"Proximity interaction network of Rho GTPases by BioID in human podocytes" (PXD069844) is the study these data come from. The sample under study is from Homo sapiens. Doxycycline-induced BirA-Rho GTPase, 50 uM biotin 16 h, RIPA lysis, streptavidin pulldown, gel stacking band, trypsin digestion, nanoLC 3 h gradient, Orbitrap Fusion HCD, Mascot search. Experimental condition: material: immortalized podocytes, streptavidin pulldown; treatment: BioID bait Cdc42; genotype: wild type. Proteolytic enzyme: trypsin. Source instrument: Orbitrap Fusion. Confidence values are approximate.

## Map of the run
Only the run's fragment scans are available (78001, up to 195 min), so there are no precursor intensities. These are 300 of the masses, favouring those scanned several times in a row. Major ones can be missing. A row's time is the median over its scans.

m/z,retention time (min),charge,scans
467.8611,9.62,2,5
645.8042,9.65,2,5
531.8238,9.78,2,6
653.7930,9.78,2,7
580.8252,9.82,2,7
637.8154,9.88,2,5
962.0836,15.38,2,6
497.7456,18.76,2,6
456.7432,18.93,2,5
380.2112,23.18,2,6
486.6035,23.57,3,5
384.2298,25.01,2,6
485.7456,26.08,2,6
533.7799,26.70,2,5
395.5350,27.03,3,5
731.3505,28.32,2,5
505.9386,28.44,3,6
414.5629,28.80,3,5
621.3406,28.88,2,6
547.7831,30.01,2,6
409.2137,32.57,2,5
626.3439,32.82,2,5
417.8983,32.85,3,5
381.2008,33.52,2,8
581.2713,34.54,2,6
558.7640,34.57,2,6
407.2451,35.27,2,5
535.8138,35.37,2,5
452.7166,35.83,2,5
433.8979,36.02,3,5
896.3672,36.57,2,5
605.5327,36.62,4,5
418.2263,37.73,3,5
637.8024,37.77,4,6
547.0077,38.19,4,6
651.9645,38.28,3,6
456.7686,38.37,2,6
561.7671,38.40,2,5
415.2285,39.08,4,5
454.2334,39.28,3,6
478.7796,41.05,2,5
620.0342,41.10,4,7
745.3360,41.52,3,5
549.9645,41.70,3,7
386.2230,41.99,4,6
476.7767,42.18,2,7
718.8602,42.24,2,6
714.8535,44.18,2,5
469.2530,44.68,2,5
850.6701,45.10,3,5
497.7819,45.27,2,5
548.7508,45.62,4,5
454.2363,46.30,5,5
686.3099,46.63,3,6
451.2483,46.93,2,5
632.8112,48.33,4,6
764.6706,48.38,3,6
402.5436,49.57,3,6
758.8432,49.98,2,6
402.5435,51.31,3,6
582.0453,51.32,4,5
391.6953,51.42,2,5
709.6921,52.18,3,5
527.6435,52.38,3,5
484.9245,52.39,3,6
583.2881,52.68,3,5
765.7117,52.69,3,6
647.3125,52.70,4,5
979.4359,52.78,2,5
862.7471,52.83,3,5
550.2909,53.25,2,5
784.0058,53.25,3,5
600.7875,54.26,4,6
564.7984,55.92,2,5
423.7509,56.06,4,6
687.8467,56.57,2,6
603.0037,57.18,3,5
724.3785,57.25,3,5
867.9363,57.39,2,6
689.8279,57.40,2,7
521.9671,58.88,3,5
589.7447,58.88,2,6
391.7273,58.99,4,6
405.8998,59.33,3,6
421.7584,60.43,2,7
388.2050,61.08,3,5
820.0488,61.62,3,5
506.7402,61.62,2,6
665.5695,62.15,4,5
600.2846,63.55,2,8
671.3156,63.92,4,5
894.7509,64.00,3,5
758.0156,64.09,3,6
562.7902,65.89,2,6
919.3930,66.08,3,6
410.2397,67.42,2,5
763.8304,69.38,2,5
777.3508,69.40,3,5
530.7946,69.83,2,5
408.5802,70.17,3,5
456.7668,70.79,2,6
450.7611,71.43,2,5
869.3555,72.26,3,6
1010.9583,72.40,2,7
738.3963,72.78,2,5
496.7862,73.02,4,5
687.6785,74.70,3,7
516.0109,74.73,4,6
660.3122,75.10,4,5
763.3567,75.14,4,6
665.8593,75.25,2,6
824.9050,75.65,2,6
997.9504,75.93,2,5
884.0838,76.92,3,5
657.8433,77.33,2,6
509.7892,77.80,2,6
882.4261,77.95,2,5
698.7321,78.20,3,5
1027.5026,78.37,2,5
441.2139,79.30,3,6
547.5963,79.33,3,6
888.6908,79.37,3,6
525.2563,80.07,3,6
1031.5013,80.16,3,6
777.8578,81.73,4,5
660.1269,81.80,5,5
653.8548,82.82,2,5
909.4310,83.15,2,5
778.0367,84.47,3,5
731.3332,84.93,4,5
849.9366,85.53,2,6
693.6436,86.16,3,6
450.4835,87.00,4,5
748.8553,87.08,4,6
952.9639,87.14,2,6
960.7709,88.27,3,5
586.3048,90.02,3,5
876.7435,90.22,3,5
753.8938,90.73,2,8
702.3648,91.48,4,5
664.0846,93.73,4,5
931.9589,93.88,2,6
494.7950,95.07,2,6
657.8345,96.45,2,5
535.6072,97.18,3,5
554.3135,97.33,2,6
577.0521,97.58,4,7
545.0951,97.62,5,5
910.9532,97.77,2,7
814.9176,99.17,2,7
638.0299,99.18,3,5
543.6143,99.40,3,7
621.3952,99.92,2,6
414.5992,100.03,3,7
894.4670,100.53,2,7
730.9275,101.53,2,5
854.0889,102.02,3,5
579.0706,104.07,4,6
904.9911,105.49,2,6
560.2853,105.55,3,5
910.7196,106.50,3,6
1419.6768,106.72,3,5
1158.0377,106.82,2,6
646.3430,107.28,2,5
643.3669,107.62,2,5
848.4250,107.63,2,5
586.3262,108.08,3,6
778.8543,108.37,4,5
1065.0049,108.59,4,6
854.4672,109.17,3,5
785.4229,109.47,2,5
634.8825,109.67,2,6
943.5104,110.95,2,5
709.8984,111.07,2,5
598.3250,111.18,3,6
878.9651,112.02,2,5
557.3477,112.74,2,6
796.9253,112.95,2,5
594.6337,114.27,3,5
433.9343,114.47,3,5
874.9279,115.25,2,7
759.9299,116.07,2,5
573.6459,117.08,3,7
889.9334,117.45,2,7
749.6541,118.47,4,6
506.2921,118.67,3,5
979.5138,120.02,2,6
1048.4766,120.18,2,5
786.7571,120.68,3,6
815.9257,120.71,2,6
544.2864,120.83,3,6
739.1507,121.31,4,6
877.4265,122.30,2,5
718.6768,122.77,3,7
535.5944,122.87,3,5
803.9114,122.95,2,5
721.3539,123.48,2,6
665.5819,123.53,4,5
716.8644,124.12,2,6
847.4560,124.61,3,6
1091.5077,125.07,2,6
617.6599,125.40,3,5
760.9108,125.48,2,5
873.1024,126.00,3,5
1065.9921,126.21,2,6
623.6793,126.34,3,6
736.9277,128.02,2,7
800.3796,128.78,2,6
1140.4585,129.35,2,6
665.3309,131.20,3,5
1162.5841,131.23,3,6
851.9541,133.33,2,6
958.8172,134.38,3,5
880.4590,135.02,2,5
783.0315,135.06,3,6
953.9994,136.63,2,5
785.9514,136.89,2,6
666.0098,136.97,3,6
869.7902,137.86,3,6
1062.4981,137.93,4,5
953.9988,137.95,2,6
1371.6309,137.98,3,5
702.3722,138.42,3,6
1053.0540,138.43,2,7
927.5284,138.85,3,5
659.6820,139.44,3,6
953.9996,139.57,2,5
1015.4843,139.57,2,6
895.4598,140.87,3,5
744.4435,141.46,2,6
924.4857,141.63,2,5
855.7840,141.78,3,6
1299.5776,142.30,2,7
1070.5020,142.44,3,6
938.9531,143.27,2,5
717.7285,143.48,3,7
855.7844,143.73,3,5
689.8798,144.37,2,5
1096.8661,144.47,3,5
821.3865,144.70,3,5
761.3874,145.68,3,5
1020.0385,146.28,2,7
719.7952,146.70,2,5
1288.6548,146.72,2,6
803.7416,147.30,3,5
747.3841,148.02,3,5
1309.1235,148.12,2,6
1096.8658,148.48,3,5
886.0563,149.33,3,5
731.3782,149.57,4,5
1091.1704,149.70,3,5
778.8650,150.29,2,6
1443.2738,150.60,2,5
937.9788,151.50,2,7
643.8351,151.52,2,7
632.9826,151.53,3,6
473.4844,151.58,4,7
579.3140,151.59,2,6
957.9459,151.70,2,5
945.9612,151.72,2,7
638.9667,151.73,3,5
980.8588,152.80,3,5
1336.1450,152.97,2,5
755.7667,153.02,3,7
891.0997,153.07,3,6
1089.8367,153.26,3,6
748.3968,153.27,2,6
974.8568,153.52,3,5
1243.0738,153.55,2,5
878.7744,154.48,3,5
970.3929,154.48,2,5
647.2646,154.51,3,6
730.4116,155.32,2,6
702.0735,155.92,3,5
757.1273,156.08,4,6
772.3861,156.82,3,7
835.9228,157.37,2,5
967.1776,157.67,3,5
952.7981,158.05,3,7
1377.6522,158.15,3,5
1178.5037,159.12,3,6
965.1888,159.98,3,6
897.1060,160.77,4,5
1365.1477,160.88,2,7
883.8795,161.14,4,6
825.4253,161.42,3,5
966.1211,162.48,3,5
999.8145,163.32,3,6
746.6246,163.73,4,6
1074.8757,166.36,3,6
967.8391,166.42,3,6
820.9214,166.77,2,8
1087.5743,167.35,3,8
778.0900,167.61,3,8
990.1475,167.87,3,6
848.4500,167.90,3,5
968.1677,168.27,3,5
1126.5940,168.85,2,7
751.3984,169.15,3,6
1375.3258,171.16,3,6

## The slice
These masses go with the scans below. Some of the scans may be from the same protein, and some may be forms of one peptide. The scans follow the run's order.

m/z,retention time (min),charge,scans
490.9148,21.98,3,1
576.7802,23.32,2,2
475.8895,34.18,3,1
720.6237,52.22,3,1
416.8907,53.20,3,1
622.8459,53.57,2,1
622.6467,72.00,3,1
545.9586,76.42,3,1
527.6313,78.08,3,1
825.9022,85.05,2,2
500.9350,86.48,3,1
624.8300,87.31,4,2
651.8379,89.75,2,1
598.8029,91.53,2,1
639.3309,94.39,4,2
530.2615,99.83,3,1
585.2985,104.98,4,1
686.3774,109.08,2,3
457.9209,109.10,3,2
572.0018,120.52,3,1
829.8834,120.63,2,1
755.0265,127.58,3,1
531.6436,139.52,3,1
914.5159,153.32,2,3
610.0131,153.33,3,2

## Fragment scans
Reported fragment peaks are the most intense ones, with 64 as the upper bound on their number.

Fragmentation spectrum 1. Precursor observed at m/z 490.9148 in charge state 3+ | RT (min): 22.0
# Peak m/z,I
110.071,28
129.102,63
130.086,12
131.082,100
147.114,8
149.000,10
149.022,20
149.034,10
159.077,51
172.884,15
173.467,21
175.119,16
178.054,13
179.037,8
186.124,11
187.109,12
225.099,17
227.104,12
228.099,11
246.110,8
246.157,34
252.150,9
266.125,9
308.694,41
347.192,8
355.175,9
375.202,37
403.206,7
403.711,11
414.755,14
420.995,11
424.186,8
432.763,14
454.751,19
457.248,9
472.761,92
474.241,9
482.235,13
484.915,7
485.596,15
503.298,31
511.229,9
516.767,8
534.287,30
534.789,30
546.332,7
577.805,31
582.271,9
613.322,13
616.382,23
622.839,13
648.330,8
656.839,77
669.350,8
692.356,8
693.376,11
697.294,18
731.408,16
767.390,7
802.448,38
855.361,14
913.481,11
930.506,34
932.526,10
Ions assigned:
110.071  Imm-H
131.082  a2
159.077  b2
175.119  y1
225.099  internal-SH
228.099  b3-H2O
246.110  b3
246.157  y2
252.150  y4(2+)
266.125  internal-HQ
308.694  y5(2+)
375.202  y3
457.248  y8-NH3(2+)
484.915  parent-H2O(3+)
503.298  y4
534.287  y9(2+)
534.789  y9(2+) iso1
577.805  y10(2+)
613.322  y11(2+)
616.382  y5
648.330  y12-NH3(2+)
656.839  y12(2+)
692.356  y13(2+)
731.408  y6
802.448  y7
855.361  b9
913.481  y8-NH3
930.506  y8
Rank 1: SASASHQADIKEAR
Probability correct: 99%
Close rivals: none
Source protein: Delta(14)-sterol reductase LBR (LBR, Q14739)

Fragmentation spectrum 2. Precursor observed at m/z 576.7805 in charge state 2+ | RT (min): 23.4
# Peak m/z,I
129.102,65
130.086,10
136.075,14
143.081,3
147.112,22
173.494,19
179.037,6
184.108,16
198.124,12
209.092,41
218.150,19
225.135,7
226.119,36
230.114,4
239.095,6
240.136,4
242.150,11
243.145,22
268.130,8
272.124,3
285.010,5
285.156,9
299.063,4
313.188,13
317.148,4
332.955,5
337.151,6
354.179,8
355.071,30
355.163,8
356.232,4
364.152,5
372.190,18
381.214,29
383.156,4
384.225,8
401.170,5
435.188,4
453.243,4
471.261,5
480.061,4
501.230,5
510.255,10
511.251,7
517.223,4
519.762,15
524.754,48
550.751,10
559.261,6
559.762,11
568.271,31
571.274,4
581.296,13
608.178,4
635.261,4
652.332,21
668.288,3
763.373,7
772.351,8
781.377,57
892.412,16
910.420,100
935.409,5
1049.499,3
Ions assigned:
129.102  y1-H2O
130.086  y1-NH3
136.075  Imm-Y
143.081  internal-AA
147.112  y1
218.150  y2
225.135  b2-H2O
226.119  b2-NH3
243.145  b2
272.124  internal-EAA
354.179  b3-H2O
355.163  b3-NH3
364.152  internal-AEY
372.190  b3
381.214  y3
401.170  internal-EEAA
435.188  internal-AAEY
501.230  b4
510.255  y4
511.251  y9-NH3(2+)
519.762  y9(2+)
568.271  parent-NH3(2+)
581.296  y5
652.332  y6
763.373  y7-H2O
772.351  b7
781.377  y7
892.412  y8-H2O
910.420  y8
935.409  b8
Rank 1: NKEEAAEYAK
Probability correct: 99%
Close rivals: none
Source protein: Small ribosomal subunit protein eS6 (RPS6, P62753)

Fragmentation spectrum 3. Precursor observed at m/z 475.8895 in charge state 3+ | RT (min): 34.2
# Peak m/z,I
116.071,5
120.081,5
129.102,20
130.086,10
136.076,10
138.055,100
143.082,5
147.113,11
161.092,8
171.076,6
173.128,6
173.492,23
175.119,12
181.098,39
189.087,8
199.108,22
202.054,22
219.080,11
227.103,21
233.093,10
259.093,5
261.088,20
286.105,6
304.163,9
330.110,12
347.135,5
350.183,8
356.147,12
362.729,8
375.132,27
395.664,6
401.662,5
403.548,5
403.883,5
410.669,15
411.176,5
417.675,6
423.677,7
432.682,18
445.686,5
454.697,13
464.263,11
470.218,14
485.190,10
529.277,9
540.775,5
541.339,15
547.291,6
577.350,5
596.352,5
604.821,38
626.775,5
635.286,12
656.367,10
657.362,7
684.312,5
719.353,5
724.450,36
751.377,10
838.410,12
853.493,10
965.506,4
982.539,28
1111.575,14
Ions assigned:
120.081  Imm-F
175.119  y1
304.163  y2
410.669  b7-NH3(2+)
470.218  parent-NH3(3+)
529.277  b5
626.775  y10-NH3(2+)
635.286  y10(2+)
719.353  y5-NH3
Rank 1: RAETAC[+58.0055]FREER
Probability correct: 90%
Close rivals: none
Source protein: Serine/threonine-protein kinase MRCK beta (CDC42BPB, Q9Y5S2) (or a close relative)
Probable second peptide in the scan: AM[+15.9949]PEEEPVRGPAK (3+, m/z 476.24): y1 147.113, b2 219.080, y7 724.450, y8 853.493, y9 982.539, y10 1111.575

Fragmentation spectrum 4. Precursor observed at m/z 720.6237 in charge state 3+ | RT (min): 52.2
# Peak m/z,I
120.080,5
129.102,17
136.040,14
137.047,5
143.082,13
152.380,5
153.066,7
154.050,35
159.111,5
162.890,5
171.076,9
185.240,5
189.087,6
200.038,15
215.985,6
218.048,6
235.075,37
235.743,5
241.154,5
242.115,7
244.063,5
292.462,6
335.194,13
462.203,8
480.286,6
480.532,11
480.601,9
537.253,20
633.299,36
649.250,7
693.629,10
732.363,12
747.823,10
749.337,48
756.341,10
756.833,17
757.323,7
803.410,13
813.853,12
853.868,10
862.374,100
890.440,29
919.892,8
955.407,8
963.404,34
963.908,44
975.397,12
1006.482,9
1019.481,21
Ions assigned:
120.080  Imm-F
129.102  y1-H2O
171.076  b2-CH4SO
189.087  internal-ST
235.075  b2
335.194  y3
537.253  y5
747.823  y13-NH3(2+)
749.337  y7
756.341  y13(2+)
813.853  y14(2+)
853.868  y15-NH3(2+)
862.374  y15(2+)
919.892  y16(2+)
963.404  y17(2+)
963.908  y17(2+) iso1
1006.482  y9
Rank 1: SM[+15.9949]SDPDQDFDKEPDSDSTK
Probability correct: 99%
Close rivals: none
Source protein: Serine/threonine-protein kinase MRCK beta (CDC42BPB, Q9Y5S2)

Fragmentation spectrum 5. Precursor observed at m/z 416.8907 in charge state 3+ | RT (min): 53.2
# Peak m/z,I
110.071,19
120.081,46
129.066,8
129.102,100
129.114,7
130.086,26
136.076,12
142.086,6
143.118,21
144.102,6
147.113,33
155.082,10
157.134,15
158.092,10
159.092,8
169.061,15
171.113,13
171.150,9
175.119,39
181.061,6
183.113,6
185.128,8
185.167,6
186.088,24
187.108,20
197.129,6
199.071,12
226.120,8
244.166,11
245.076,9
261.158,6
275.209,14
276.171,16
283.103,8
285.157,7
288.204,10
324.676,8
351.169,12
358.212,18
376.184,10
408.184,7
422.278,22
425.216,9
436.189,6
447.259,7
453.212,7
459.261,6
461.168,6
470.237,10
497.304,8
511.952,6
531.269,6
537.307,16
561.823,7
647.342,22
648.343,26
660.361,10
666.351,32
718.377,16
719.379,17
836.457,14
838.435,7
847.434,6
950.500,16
Ions assigned:
120.081  Imm-F
129.102  y1-H2O
130.086  y1-NH3
143.118  a2
147.113  y1
171.113  b2
275.209  y2
285.157  internal-NGI
324.676  y5-H2O(2+)
422.278  y3
453.212  b5-NH3
470.237  b5
531.269  y9-NH3(2+)
537.307  y4
648.343  y5-H2O
666.351  y5
836.457  y7
950.500  y8
Rank 1: LGQNGIEDFKK
Probability correct: 99%
Close rivals: none
Source protein: Serine/threonine-protein kinase MRCK beta (CDC42BPB, Q9Y5S2) (or a close relative)

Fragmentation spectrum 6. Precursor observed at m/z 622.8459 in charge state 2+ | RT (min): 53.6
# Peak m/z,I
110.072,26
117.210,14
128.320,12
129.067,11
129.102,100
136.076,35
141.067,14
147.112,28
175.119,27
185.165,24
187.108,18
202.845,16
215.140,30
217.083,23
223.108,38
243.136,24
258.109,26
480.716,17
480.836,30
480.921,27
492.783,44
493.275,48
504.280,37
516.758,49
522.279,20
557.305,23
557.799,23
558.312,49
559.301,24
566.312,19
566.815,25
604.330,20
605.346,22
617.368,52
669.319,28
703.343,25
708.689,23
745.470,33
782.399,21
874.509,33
Ions assigned:
175.119  y1
215.140  a2
243.136  b2
492.783  y8-H2O(2+)
493.275  y8-NH3(2+)
504.280  y4
557.305  y9-H2O(2+)
557.799  y9-NH3(2+)
566.312  y9(2+)
566.815  y9(2+) iso1
617.368  y5
745.470  y6
874.509  y7
Rank 1: LEQEKLELSR
Probability correct: 99%
Close rivals: none
Source protein: Serine/threonine-protein kinase MRCK beta (CDC42BPB, Q9Y5S2) (or a close relative)

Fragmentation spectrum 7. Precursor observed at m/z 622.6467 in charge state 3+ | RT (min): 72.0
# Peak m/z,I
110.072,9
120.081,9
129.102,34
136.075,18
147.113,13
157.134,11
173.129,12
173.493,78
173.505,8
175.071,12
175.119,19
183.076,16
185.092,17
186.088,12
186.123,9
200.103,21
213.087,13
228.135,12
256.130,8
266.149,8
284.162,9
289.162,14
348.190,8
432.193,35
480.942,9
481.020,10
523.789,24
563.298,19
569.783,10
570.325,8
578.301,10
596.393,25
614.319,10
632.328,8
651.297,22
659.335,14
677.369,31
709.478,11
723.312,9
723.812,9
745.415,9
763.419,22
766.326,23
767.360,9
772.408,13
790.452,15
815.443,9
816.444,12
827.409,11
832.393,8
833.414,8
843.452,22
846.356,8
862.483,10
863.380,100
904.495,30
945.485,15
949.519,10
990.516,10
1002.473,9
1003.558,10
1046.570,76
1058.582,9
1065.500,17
Ions assigned:
120.081  Imm-F
129.102  y1-H2O
147.113  y1
228.135  internal-GAV
348.190  y3
432.193  y8(2+)
578.301  b6
651.297  y6
677.369  b7
766.326  y7
790.452  b8
846.356  y8-NH3
863.380  y8
904.495  b9
1003.558  b10
Rank 1: SKFSGAVLNVPDTSDNSK
Probability correct: 99%
Close rivals: none
Source protein: Serine/threonine-protein kinase MRCK beta (CDC42BPB, Q9Y5S2)

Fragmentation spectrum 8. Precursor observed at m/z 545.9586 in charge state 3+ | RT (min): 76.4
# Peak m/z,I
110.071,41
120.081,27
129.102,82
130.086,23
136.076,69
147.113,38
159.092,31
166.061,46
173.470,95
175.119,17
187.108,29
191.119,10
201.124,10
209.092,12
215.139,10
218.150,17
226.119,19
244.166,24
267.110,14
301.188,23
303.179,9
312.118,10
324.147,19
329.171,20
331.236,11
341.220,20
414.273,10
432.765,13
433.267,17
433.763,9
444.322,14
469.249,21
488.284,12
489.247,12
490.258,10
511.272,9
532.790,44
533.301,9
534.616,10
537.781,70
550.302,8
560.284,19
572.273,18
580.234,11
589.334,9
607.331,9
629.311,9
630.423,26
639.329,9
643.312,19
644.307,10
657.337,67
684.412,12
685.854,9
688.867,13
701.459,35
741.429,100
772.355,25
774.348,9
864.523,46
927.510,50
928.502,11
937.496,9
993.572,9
Relative to scan 2, this peptide measures about 483.31 Da heavier. The peaks in common include that scan's b7, y1 and y2. Moved by the same mass: that scan's y3 to 864.523 (y7 here), y4 to 993.572 (y8 here).
Ions assigned:
129.102  y1-H2O
130.086  y1-NH3
136.076  Imm-Y
147.113  y1
201.124  y2-NH3
218.150  y2
226.119  b2-NH3
331.236  y3
432.765  y7(2+)
444.322  y4
488.284  y8-H2O(2+)
572.273  b5
630.423  y5
643.312  b6
644.307  b11-H2O(2+)
688.867  y12-NH3(2+)
701.459  y6
772.355  b7
864.523  y7
993.572  y8
Rank 1: NKEEAAEYAK[+58.0055]LLAK
Probability correct: 75%
Close rivals: none
Source protein: Small ribosomal subunit protein eS6 (RPS6, P62753), if the peptide is right

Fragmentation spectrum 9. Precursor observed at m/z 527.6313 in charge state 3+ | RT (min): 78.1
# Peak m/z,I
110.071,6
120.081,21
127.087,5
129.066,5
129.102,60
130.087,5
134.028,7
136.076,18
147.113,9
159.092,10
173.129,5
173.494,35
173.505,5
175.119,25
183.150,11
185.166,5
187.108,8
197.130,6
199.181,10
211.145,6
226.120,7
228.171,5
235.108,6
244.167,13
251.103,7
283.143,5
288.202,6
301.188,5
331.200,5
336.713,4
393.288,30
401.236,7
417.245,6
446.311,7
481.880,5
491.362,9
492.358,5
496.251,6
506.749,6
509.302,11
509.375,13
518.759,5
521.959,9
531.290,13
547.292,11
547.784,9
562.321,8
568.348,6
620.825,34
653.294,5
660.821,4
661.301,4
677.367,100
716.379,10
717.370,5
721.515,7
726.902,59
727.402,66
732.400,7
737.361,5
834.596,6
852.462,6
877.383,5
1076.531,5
Ions assigned:
120.081  Imm-F
136.076  Imm-Y
175.119  y1
211.145  b2-NH3
228.171  b2
336.713  y5(2+)
401.236  y6(2+)
521.959  parent-NH3(3+)
547.292  y8(2+)
620.825  y9(2+)
677.367  y10(2+)
726.902  y11(2+)
727.402  y11(2+) iso1
1076.531  y8-NH3
Rank 1: KVLFYEEELVRR
Probability correct: 99%
Close rivals: none
Source protein: Serine/threonine-protein kinase MRCK beta (CDC42BPB, Q9Y5S2)

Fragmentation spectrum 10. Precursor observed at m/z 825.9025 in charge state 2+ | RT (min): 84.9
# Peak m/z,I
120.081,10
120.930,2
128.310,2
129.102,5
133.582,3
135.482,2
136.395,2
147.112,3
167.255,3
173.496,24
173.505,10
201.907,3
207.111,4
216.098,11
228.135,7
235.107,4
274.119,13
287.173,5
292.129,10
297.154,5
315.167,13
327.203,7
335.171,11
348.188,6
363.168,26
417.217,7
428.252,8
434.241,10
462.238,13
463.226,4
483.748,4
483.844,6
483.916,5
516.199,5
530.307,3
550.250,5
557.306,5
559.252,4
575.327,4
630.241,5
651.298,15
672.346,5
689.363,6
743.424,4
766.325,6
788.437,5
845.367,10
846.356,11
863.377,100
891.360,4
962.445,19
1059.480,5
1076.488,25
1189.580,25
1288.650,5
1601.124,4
Relative to scan 7, the neutral mass is about 215.13 Da lighter. Recurring here: that scan's y1, y3, y6, y7 and y8. Shifted by that mass: scan 7's b6 to 363.168 (b4 here), b7 to 462.238 (b5 here), b8 to 575.327 (b6 here), b9 to 689.363 (b7 here), b10 to 788.437 (b8 here).
Ions assigned:
120.081  Imm-F
129.102  y1-H2O
147.112  y1
207.111  a2
216.098  internal-SGA
228.135  internal-LN
235.107  b2
274.119  b3-H2O
292.129  b3
315.167  internal-SGAV
327.203  internal-VLN
335.171  a4
348.188  y3
363.168  b4
434.241  a5
462.238  b5
516.199  internal-PDTSD
550.250  y5
557.306  b6-H2O
575.327  b6
630.241  internal-PDTSDN
651.298  y6
672.346  b7-NH3
689.363  b7
766.325  y7
788.437  b8
845.367  y8-H2O
846.356  y8-NH3
863.377  y8
962.445  y9
1059.480  y10-NH3
1076.488  y10
1189.580  y11
1288.650  y12
Rank 1: FSGAVLNVPDTSDNSK
Probability correct: 99%
Close rivals: none
Source protein: Serine/threonine-protein kinase MRCK beta (CDC42BPB, Q9Y5S2)

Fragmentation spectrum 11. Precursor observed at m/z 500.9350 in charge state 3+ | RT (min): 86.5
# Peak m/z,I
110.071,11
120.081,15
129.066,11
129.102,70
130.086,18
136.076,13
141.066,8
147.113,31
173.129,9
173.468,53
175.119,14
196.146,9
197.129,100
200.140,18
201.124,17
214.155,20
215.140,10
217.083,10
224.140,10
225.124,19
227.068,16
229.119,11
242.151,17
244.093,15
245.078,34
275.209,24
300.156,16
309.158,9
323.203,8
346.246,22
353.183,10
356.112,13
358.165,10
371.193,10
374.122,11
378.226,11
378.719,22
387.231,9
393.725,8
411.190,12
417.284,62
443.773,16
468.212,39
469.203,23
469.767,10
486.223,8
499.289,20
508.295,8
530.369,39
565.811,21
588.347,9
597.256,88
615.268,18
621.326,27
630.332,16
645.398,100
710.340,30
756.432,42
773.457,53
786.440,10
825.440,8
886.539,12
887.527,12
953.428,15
Ions assigned:
129.102  y1-H2O
130.086  y1-NH3
147.113  y1
200.140  internal-AK
201.124  internal-DL-CO
214.155  a2
217.083  internal-ED-CO
224.140  b2-H2O
225.124  b2-NH3
227.068  internal-ED-H2O
229.119  internal-DL
242.151  b2
244.093  internal-QD
245.078  internal-ED
275.209  y2
300.156  internal-DLA
323.203  y6(2+)
346.246  y3
353.183  b3-H2O
356.112  internal-EDE-H2O
358.165  internal-LED
371.193  b3
374.122  internal-EDE
378.226  y7-H2O(2+)
378.719  y7-NH3(2+)
387.231  y7(2+)
417.284  y4
443.773  y8(2+)
468.212  b4-H2O
486.223  b4
499.289  y9-H2O(2+)
508.295  y9(2+)
530.369  y5
565.811  y10(2+)
597.256  b5-H2O
615.268  b5
621.326  y11-H2O(2+)
630.332  y11(2+)
645.398  y6
710.340  b6-H2O
756.432  y7-NH3
773.457  y7
886.539  y8
953.428  b8-H2O
Rank 1: QLEDELQDLAAKK
Probability correct: 99%
Close rivals: none
Source protein: Serine/threonine-protein kinase MRCK beta (CDC42BPB, Q9Y5S2)

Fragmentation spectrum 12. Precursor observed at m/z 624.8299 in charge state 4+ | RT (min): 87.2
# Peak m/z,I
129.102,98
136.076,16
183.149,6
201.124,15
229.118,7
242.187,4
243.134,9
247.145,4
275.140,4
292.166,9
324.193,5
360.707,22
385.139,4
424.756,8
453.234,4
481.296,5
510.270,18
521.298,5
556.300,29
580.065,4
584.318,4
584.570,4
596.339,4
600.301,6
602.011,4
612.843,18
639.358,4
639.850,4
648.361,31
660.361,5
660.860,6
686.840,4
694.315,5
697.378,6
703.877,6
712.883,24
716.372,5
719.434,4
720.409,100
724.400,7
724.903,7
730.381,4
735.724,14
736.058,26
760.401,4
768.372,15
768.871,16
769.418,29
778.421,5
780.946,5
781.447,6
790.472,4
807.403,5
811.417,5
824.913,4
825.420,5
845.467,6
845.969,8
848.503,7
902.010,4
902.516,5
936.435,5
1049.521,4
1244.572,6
Ions assigned:
136.076  Imm-Y
275.140  b2-NH3
292.166  b2
360.707  y6(2+)
424.756  y7(2+)
481.296  y8(2+)
510.270  y4
660.361  y11(2+)
660.860  y11(2+) iso1
694.315  b6
697.378  y18(3+)
720.409  y6
724.400  y12(2+)
724.903  y12(2+) iso1
735.724  y19(3+)
736.058  y19(3+) iso1
768.372  b13(2+)
768.871  b13(2+) iso1
778.421  y20(3+)
780.946  y13(2+)
781.447  y13(2+) iso1
824.913  b14(2+)
825.420  b14(2+) iso1
845.467  y14(2+)
845.969  y14(2+) iso1
848.503  y7
902.010  y15(2+)
902.516  y15(2+) iso1
936.435  b8
1049.521  b9
Rank 1: YKDGTELELKENDIKPLTSFR
Probability correct: 99%
Close rivals: none
Source protein: Delta(14)-sterol reductase LBR (LBR, Q14739)

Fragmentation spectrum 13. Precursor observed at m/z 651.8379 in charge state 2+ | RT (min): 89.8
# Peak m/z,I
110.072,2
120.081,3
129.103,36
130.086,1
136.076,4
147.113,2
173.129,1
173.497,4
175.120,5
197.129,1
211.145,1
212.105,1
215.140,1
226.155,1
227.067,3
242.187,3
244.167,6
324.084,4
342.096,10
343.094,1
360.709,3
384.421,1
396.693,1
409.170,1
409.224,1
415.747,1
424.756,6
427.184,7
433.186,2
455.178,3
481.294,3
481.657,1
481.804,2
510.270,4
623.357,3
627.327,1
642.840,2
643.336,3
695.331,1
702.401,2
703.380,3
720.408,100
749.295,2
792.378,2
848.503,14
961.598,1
Compared with scan 12, this peptide measures about 1193.63 Da lighter. The peaks in common include that scan's y4, y6, y6(2+), y7, y7(2+) and y8(2+).
Ions assigned:
120.081  Imm-F
175.120  y1
197.129  internal-LT-H2O
211.145  internal-PL
215.140  internal-LT
226.155  internal-KP
227.067  b2
242.187  internal-IK
324.084  b3-H2O
342.096  b3
360.709  y6(2+)
409.224  y3
415.747  y7-H2O(2+)
424.756  y7(2+)
427.184  a4
455.178  b4
481.294  y8(2+)
510.270  y4
623.357  y5
642.840  parent-H2O(2+)
643.336  parent-NH3(2+)
702.401  y6-H2O
703.380  y6-NH3
720.408  y6
848.503  y7
961.598  y8
Rank 1: EN[-17.0265]DIKPLTSFR
Probability correct: 75%
Close rivals: none
Source protein: Delta(14)-sterol reductase LBR (LBR, Q14739), if the peptide is right

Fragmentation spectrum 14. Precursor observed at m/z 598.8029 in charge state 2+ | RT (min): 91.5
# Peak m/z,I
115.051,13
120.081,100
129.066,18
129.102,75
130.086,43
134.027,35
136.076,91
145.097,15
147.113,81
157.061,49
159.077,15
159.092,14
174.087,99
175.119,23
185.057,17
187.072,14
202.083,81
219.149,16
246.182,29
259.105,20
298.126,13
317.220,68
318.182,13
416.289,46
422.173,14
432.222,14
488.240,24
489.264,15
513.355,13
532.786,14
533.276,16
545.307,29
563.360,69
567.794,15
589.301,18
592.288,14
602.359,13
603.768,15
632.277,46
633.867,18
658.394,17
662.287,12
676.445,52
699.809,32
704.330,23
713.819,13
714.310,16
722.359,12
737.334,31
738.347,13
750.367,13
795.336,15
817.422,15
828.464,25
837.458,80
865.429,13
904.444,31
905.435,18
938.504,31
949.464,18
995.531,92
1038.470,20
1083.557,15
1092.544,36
Ions assigned:
120.081  Imm-F
129.102  y1-H2O
130.086  y1-NH3
147.113  y1
159.077  internal-GT
174.087  a2
185.057  b2-NH3
202.083  b2
246.182  y2
259.105  b3
317.220  y3
318.182  internal-FVA
416.289  y4
489.264  y9-H2O(2+)
532.786  y10-H2O(2+)
533.276  y10-NH3(2+)
563.360  y5
676.445  y6
837.458  y7
938.504  y8
995.531  y9
Rank 1: NSGTC[+58.0055]LFVAVK
Probability correct: 99%
Close rivals: none
Source protein: Serine/threonine-protein kinase MRCK beta (CDC42BPB, Q9Y5S2)

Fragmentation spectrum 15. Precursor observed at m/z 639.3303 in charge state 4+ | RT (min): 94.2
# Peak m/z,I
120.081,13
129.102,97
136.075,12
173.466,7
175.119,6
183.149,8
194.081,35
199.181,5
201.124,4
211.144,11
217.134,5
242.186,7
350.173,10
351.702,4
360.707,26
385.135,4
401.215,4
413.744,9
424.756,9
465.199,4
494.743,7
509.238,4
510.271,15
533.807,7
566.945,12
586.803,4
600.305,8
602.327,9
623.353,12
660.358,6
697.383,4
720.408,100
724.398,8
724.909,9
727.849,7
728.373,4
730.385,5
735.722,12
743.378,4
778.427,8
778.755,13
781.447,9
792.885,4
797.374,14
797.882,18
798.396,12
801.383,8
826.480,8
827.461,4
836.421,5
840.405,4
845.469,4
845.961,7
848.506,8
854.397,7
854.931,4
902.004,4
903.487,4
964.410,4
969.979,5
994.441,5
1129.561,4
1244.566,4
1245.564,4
Relative to scan 12, this peptide measures about 58.00 Da heavier. Shared peaks include that scan's y7, y7(2+), y11(2+), y12(2+), y14(2+), y15(2+), y18(3+) and y19(3+). Moved by the same mass, divided by the ion's charge: scan 12's b2 to 350.173, b8 to 994.441, b13(2+) to 797.374.
Ions assigned:
120.081  Imm-F
136.075  Imm-Y
175.119  y1
183.149  internal-PL-CO
211.144  internal-PL
242.186  internal-LK
350.173  b2
351.702  y6-H2O(2+)
360.707  y6(2+)
424.756  y7(2+)
465.199  b3
510.271  y4
623.353  y5
660.358  y11(2+)
697.383  y18(3+)
720.408  y6
724.398  y12(2+)
735.722  y19(3+)
797.374  b13(2+)
797.882  b13(2+) iso1
845.469  y14(2+)
848.506  y7
902.004  y15(2+)
994.441  b8
Rank 1: YK[+58.0055]DGTELELKENDIKPLTSFR
Probability correct: 75%
Close rivals: none
Source protein: Delta(14)-sterol reductase LBR (LBR, Q14739), if the peptide is right

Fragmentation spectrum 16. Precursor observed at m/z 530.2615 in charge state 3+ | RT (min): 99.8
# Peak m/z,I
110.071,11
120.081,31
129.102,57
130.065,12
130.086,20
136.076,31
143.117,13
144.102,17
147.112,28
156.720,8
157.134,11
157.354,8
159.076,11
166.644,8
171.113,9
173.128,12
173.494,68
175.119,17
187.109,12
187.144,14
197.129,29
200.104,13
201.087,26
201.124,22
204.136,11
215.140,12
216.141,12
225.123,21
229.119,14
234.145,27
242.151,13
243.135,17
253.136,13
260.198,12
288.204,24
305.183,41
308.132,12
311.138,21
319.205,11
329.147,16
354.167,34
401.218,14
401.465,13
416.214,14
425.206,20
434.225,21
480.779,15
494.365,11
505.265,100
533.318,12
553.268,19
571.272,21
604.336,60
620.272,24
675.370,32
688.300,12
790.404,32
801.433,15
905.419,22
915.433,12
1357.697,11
Ions assigned:
129.102  y1-H2O
130.086  y1-NH3
143.117  internal-AV-CO
147.112  y1
159.076  internal-AS
171.113  internal-AV
200.104  internal-AQ
201.087  internal-EA
201.124  internal-LD-CO
215.140  a2
225.123  b2-H2O
229.119  internal-LD
234.145  y2
242.151  internal-QL
243.135  b2
253.136  y5(2+)
305.183  y3
311.138  internal-EAQ-H2O
329.147  internal-EAQ
354.167  b3-H2O
416.214  y4-H2O
425.206  b4-H2O
434.225  y4
505.265  y5
553.268  b5-H2O
571.272  b5
604.336  y6
675.370  y7
790.404  y8
905.419  y9
Rank 1: ELEAQLDDAVAEASK
Probability correct: 99%
Close rivals: none
Source protein: Serine/threonine-protein kinase MRCK beta (CDC42BPB, Q9Y5S2)

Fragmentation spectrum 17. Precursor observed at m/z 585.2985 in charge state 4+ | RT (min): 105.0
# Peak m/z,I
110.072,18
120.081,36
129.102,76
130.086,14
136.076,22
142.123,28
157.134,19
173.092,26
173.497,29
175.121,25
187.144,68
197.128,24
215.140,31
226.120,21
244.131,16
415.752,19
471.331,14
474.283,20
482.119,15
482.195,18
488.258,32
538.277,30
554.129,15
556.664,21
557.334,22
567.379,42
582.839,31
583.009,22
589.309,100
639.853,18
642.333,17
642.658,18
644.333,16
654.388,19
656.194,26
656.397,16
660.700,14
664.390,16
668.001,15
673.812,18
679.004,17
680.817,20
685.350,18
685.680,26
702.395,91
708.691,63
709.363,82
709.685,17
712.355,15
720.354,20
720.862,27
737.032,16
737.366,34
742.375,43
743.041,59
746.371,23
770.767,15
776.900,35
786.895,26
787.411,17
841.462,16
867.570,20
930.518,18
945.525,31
Ions assigned:
120.081  Imm-F
175.121  y1
187.144  a2
197.128  b2-H2O
215.140  b2
415.752  y7(2+)
488.258  y4
589.309  y5
639.853  y11(2+)
702.395  y6
708.691  y18(3+)
720.354  y12(2+)
720.862  y12(2+) iso1
742.375  y19(3+)
776.900  y13(2+)
945.525  y8
Rank 1: LTAENEKLC[+58.0055]SFVDKLTAQNR
Probability correct: 99%
Close rivals: none
Source protein: Serine/threonine-protein kinase MRCK beta (CDC42BPB, Q9Y5S2)

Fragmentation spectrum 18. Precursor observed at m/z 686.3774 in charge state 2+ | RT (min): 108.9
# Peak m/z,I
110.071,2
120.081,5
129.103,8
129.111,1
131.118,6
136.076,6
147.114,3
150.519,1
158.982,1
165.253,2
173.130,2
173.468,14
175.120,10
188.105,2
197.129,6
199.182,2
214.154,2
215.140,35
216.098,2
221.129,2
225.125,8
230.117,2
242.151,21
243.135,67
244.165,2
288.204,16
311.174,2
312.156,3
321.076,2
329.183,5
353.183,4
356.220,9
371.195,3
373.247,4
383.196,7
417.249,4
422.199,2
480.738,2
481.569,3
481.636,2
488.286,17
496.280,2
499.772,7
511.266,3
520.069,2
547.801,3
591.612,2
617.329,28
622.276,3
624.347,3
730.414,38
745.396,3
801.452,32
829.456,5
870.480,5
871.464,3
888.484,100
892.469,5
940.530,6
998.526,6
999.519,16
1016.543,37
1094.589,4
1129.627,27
Ions assigned:
175.120  y1
188.105  internal-QS-CO
215.140  a2
216.098  internal-QS
225.125  b2-H2O
242.151  internal-LQ
243.135  b2
288.204  y2
311.174  internal-LQS-H2O
329.183  internal-LQS
353.183  internal-ELQ-H2O
356.220  b3
371.195  internal-ELQ
417.249  y3
488.286  y4
499.772  y9-H2O(2+)
617.329  y5
730.414  y6
801.452  y7
870.480  y8-H2O
871.464  y8-NH3
888.484  y8
998.526  y9-H2O
999.519  y9-NH3
1016.543  y9
1129.627  y10
Rank 1: LELQSALEAEIR
Probability correct: 99%
Close rivals: none
Source protein: Serine/threonine-protein kinase MRCK beta (CDC42BPB, Q9Y5S2) (or a close relative)

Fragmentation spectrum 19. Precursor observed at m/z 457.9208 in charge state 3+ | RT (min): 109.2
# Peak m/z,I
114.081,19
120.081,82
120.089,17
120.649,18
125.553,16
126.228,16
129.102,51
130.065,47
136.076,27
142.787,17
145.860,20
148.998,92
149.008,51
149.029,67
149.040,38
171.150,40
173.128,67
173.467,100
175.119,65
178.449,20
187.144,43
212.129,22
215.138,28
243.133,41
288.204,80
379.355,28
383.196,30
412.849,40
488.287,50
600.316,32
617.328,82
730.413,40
Same neutral mass as scan 18, at another charge and at about the same time. Shared peaks include that scan's b2, y1, y2, y4, y5 and y6.
Ions assigned:
175.119  y1
215.138  a2
243.133  b2
288.204  y2
488.287  y4
617.328  y5
730.413  y6
Rank 1: LELQSALEAEIR
Probability correct: 99%
Close rivals: none
Source protein: Serine/threonine-protein kinase MRCK beta (CDC42BPB, Q9Y5S2) (or a close relative)

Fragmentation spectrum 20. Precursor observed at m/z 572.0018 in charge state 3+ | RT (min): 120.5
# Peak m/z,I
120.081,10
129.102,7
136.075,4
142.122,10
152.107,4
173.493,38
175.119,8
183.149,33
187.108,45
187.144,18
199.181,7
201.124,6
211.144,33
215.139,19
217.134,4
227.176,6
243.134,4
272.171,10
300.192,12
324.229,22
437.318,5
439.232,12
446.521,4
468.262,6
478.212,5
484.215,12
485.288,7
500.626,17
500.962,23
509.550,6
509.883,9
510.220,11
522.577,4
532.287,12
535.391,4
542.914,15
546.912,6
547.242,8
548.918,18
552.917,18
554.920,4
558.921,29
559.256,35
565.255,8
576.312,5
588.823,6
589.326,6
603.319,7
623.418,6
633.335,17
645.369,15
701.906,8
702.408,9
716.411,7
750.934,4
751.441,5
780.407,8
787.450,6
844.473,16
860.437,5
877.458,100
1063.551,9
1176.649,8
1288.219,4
Ions assigned:
120.081  Imm-F
175.119  y1
187.144  a2
215.139  b2
324.229  internal-PLI
437.318  internal-PLIL
439.232  y8(2+)
500.626  y13(3+)
500.962  y13(3+) iso1
532.287  y9(2+)
576.312  y5
588.823  y10(2+)
589.326  y10(2+) iso1
623.418  internal-PLILK[+58.0055]
633.335  y6
645.369  y11(2+)
701.906  y12(2+)
702.408  y12(2+) iso1
780.407  y7
860.437  y8-NH3
877.458  y8
1063.551  y9
1176.649  y10
Rank 1: LTPLILK[+58.0055]PFGNSISR
Probability correct: 75%
Close rivals: none
Source protein: Delta(14)-sterol reductase LBR (LBR, Q14739), if the peptide is right

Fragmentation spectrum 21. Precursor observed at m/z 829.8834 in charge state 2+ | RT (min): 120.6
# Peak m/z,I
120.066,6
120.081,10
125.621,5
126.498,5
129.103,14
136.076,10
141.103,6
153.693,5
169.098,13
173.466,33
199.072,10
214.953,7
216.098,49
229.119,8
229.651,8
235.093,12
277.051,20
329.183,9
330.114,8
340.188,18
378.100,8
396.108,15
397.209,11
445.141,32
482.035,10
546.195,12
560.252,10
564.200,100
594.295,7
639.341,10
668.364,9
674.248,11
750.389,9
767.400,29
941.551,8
Ions assigned:
120.066  y1
141.103  internal-PA-CO
169.098  internal-PA
199.072  b2-NH3
216.098  b2
235.093  y2
277.051  internal-C[+58.0055]D
329.183  b3
330.114  internal-PAC[+58.0055]
340.188  internal-PLE
378.100  y3-H2O
396.108  y3
397.209  internal-PLEG
445.141  internal-PAC[+58.0055]D
564.200  y5
668.364  b6
674.248  y6-H2O
Rank 1: SQLPLEGLEQPAC[+58.0055]DT
Probability correct: 99%
Close rivals: none
Source protein: Serine/threonine-protein kinase MRCK beta (CDC42BPB, Q9Y5S2)

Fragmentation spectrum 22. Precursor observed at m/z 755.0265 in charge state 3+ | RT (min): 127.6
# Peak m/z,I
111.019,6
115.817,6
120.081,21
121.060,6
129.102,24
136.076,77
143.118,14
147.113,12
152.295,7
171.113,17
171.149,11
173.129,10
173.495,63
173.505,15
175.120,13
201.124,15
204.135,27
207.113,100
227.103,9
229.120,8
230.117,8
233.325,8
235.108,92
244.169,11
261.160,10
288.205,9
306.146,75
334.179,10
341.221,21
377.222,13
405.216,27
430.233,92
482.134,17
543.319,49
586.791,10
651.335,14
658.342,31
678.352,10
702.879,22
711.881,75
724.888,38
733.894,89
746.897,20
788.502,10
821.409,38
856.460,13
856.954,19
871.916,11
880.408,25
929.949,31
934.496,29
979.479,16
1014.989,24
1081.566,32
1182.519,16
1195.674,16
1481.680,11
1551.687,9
Ions assigned:
120.081  Imm-F
129.102  y1-H2O
136.076  Imm-Y
143.118  internal-AV-CO
147.113  y1
171.113  internal-AV
201.124  internal-DL-CO
204.135  y2
207.113  a2
227.103  internal-PE
229.120  internal-DL
235.108  b2
261.160  internal-LF
306.146  b3
334.179  internal-YAV
377.222  a4
405.216  b4
430.233  y4
543.319  y5
658.342  y6
821.409  y7
880.408  y14(2+)
929.949  y15(2+)
934.496  y8
979.479  y16(2+)
1014.989  y17(2+)
1081.566  y9
1182.519  b10
Rank 1: AYAVVC[+58.0055]DC[+58.0055]KLFLYDLPEGK
Probability correct: 99%
Close rivals: none
Source protein: Serine/threonine-protein kinase MRCK beta (CDC42BPB, Q9Y5S2)

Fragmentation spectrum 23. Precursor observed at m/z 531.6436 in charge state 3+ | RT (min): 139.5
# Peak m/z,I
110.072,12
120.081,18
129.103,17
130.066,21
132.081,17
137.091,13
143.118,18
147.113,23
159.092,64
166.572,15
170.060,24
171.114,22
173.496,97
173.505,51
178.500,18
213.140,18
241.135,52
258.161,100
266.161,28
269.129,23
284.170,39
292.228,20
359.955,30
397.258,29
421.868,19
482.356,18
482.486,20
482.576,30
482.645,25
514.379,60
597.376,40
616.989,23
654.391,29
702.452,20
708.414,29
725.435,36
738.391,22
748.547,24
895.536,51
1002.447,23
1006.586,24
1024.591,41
Ions assigned:
110.072  Imm-H
129.103  y1-H2O
147.113  y1
159.092  Imm-W
258.161  a2
266.161  y2-H2O
284.170  y2
397.258  y3
597.376  y5
654.391  y12(2+)
708.414  y6-NH3
725.435  y6
895.536  y8
1006.586  y9-H2O
1024.591  y9
Rank 1: WVGILEGLQSILHK
Probability correct: 99%
Close rivals: none
Source protein: Serine/threonine-protein kinase MRCK beta (CDC42BPB, Q9Y5S2)

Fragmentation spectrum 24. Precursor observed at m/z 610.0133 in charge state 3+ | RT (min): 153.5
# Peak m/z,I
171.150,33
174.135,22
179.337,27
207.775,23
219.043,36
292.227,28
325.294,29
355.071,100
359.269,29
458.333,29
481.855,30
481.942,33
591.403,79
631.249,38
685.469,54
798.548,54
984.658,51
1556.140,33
Ions assigned:
219.043  b2
359.269  y3
458.333  y4
685.469  y6
798.548  y7
984.658  y9
Rank 1: GC[+58.0055]IVDANLSVLNLVIVK
Probability correct: 90%
Close rivals: none
Source protein: Small ribosomal subunit protein eS6 (RPS6, P62753)

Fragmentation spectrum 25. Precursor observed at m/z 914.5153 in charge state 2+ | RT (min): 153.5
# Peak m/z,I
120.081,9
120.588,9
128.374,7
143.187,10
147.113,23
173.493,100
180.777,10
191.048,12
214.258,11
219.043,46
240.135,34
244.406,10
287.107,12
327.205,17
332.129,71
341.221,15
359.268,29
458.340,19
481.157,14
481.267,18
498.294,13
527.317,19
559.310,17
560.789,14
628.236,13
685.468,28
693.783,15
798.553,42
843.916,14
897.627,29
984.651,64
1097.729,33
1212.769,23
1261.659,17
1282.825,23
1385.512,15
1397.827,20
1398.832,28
Same neutral mass as scan 24, in a different charge state and at about the same time. Shared peaks include scan 24's b2, y3, y4, y6, y7 and y9.
Ions assigned:
147.113  y1
191.048  a2
219.043  b2
327.205  internal-VLN
332.129  b3
341.221  internal-LNL
359.268  y3
458.340  y4
685.468  y6
798.553  y7
897.627  y8
984.651  y9
1097.729  y10
1282.825  y12
1397.827  y13
1398.832  y13 iso1
Rank 1: GC[+58.0055]IVDANLSVLNLVIVK
Probability correct: 99%
Close rivals: none
Source protein: Small ribosomal subunit protein eS6 (RPS6, P62753)

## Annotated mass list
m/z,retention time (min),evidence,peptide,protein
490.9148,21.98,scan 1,SASASHQADIKEAR,LBR
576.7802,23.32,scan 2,NKEEAAEYAK,RPS6
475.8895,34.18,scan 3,RAETAC[+58.0055]FREER,CDC42BPB (or a close relative)
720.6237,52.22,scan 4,SM[+15.9949]SDPDQDFDKEPDSDSTK,CDC42BPB
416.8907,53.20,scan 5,LGQNGIEDFKK,CDC42BPB (or a close relative)
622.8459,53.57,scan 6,LEQEKLELSR,CDC42BPB (or a close relative)
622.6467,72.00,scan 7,SKFSGAVLNVPDTSDNSK,CDC42BPB
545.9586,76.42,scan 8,NKEEAAEYAK[+58.0055]LLAK (uncertain),"RPS6, if the peptide is right"
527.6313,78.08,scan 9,KVLFYEEELVRR,CDC42BPB
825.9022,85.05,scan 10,FSGAVLNVPDTSDNSK,CDC42BPB
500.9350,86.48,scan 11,QLEDELQDLAAKK,CDC42BPB
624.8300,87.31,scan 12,YKDGTELELKENDIKPLTSFR,LBR
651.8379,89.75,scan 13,EN[-17.0265]DIKPLTSFR (uncertain),"LBR, if the peptide is right"
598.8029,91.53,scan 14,NSGTC[+58.0055]LFVAVK,CDC42BPB
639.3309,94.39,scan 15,YK[+58.0055]DGTELELKENDIKPLTSFR (uncertain),"LBR, if the peptide is right"
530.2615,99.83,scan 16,ELEAQLDDAVAEASK,CDC42BPB
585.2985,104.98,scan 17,LTAENEKLC[+58.0055]SFVDKLTAQNR,CDC42BPB
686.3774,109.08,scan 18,LELQSALEAEIR,CDC42BPB (or a close relative)
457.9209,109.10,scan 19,LELQSALEAEIR,CDC42BPB (or a close relative)
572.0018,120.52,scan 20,LTPLILK[+58.0055]PFGNSISR (uncertain),"LBR, if the peptide is right"
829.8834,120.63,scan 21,SQLPLEGLEQPAC[+58.0055]DT,CDC42BPB
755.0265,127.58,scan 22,AYAVVC[+58.0055]DC[+58.0055]KLFLYDLPEGK,CDC42BPB
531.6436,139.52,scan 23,WVGILEGLQSILHK,CDC42BPB
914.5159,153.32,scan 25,GC[+58.0055]IVDANLSVLNLVIVK,RPS6
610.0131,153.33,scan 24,GC[+58.0055]IVDANLSVLNLVIVK,RPS6

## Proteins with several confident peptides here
- Scans 1 and 12: 2 peptides of Delta(14)-sterol reductase LBR (LBR, Q14739). These scans cover residues 41-61 and 97-110 of its 615 residues. Scans 13, 15 and 20 may belong here too.
- Scans 2, 24 and 25: 2 peptides of Small ribosomal subunit protein eS6 (RPS6, P62753). These scans cover residues 99-115 and 202-211 of its 249 residues. Scan 8 may belong here too.
- Scans 3, 4, 5, 6, 7, 9, 10, 11, 14, 16, 17, 18, 19, 21, 22 and 23: 15 peptides of Serine/threonine-protein kinase MRCK beta (CDC42BPB, Q9Y5S2). These scans cover residues 115-125, 328-338, 450-459, 628-642, 693-704, 776-808, 877-888, 1117-1135, 1205-1218, 1339-1349, 1527-1544, 1657-1675 and 1697-1711 of its 1711 residues. 4 of the peptides could also come from a close relative.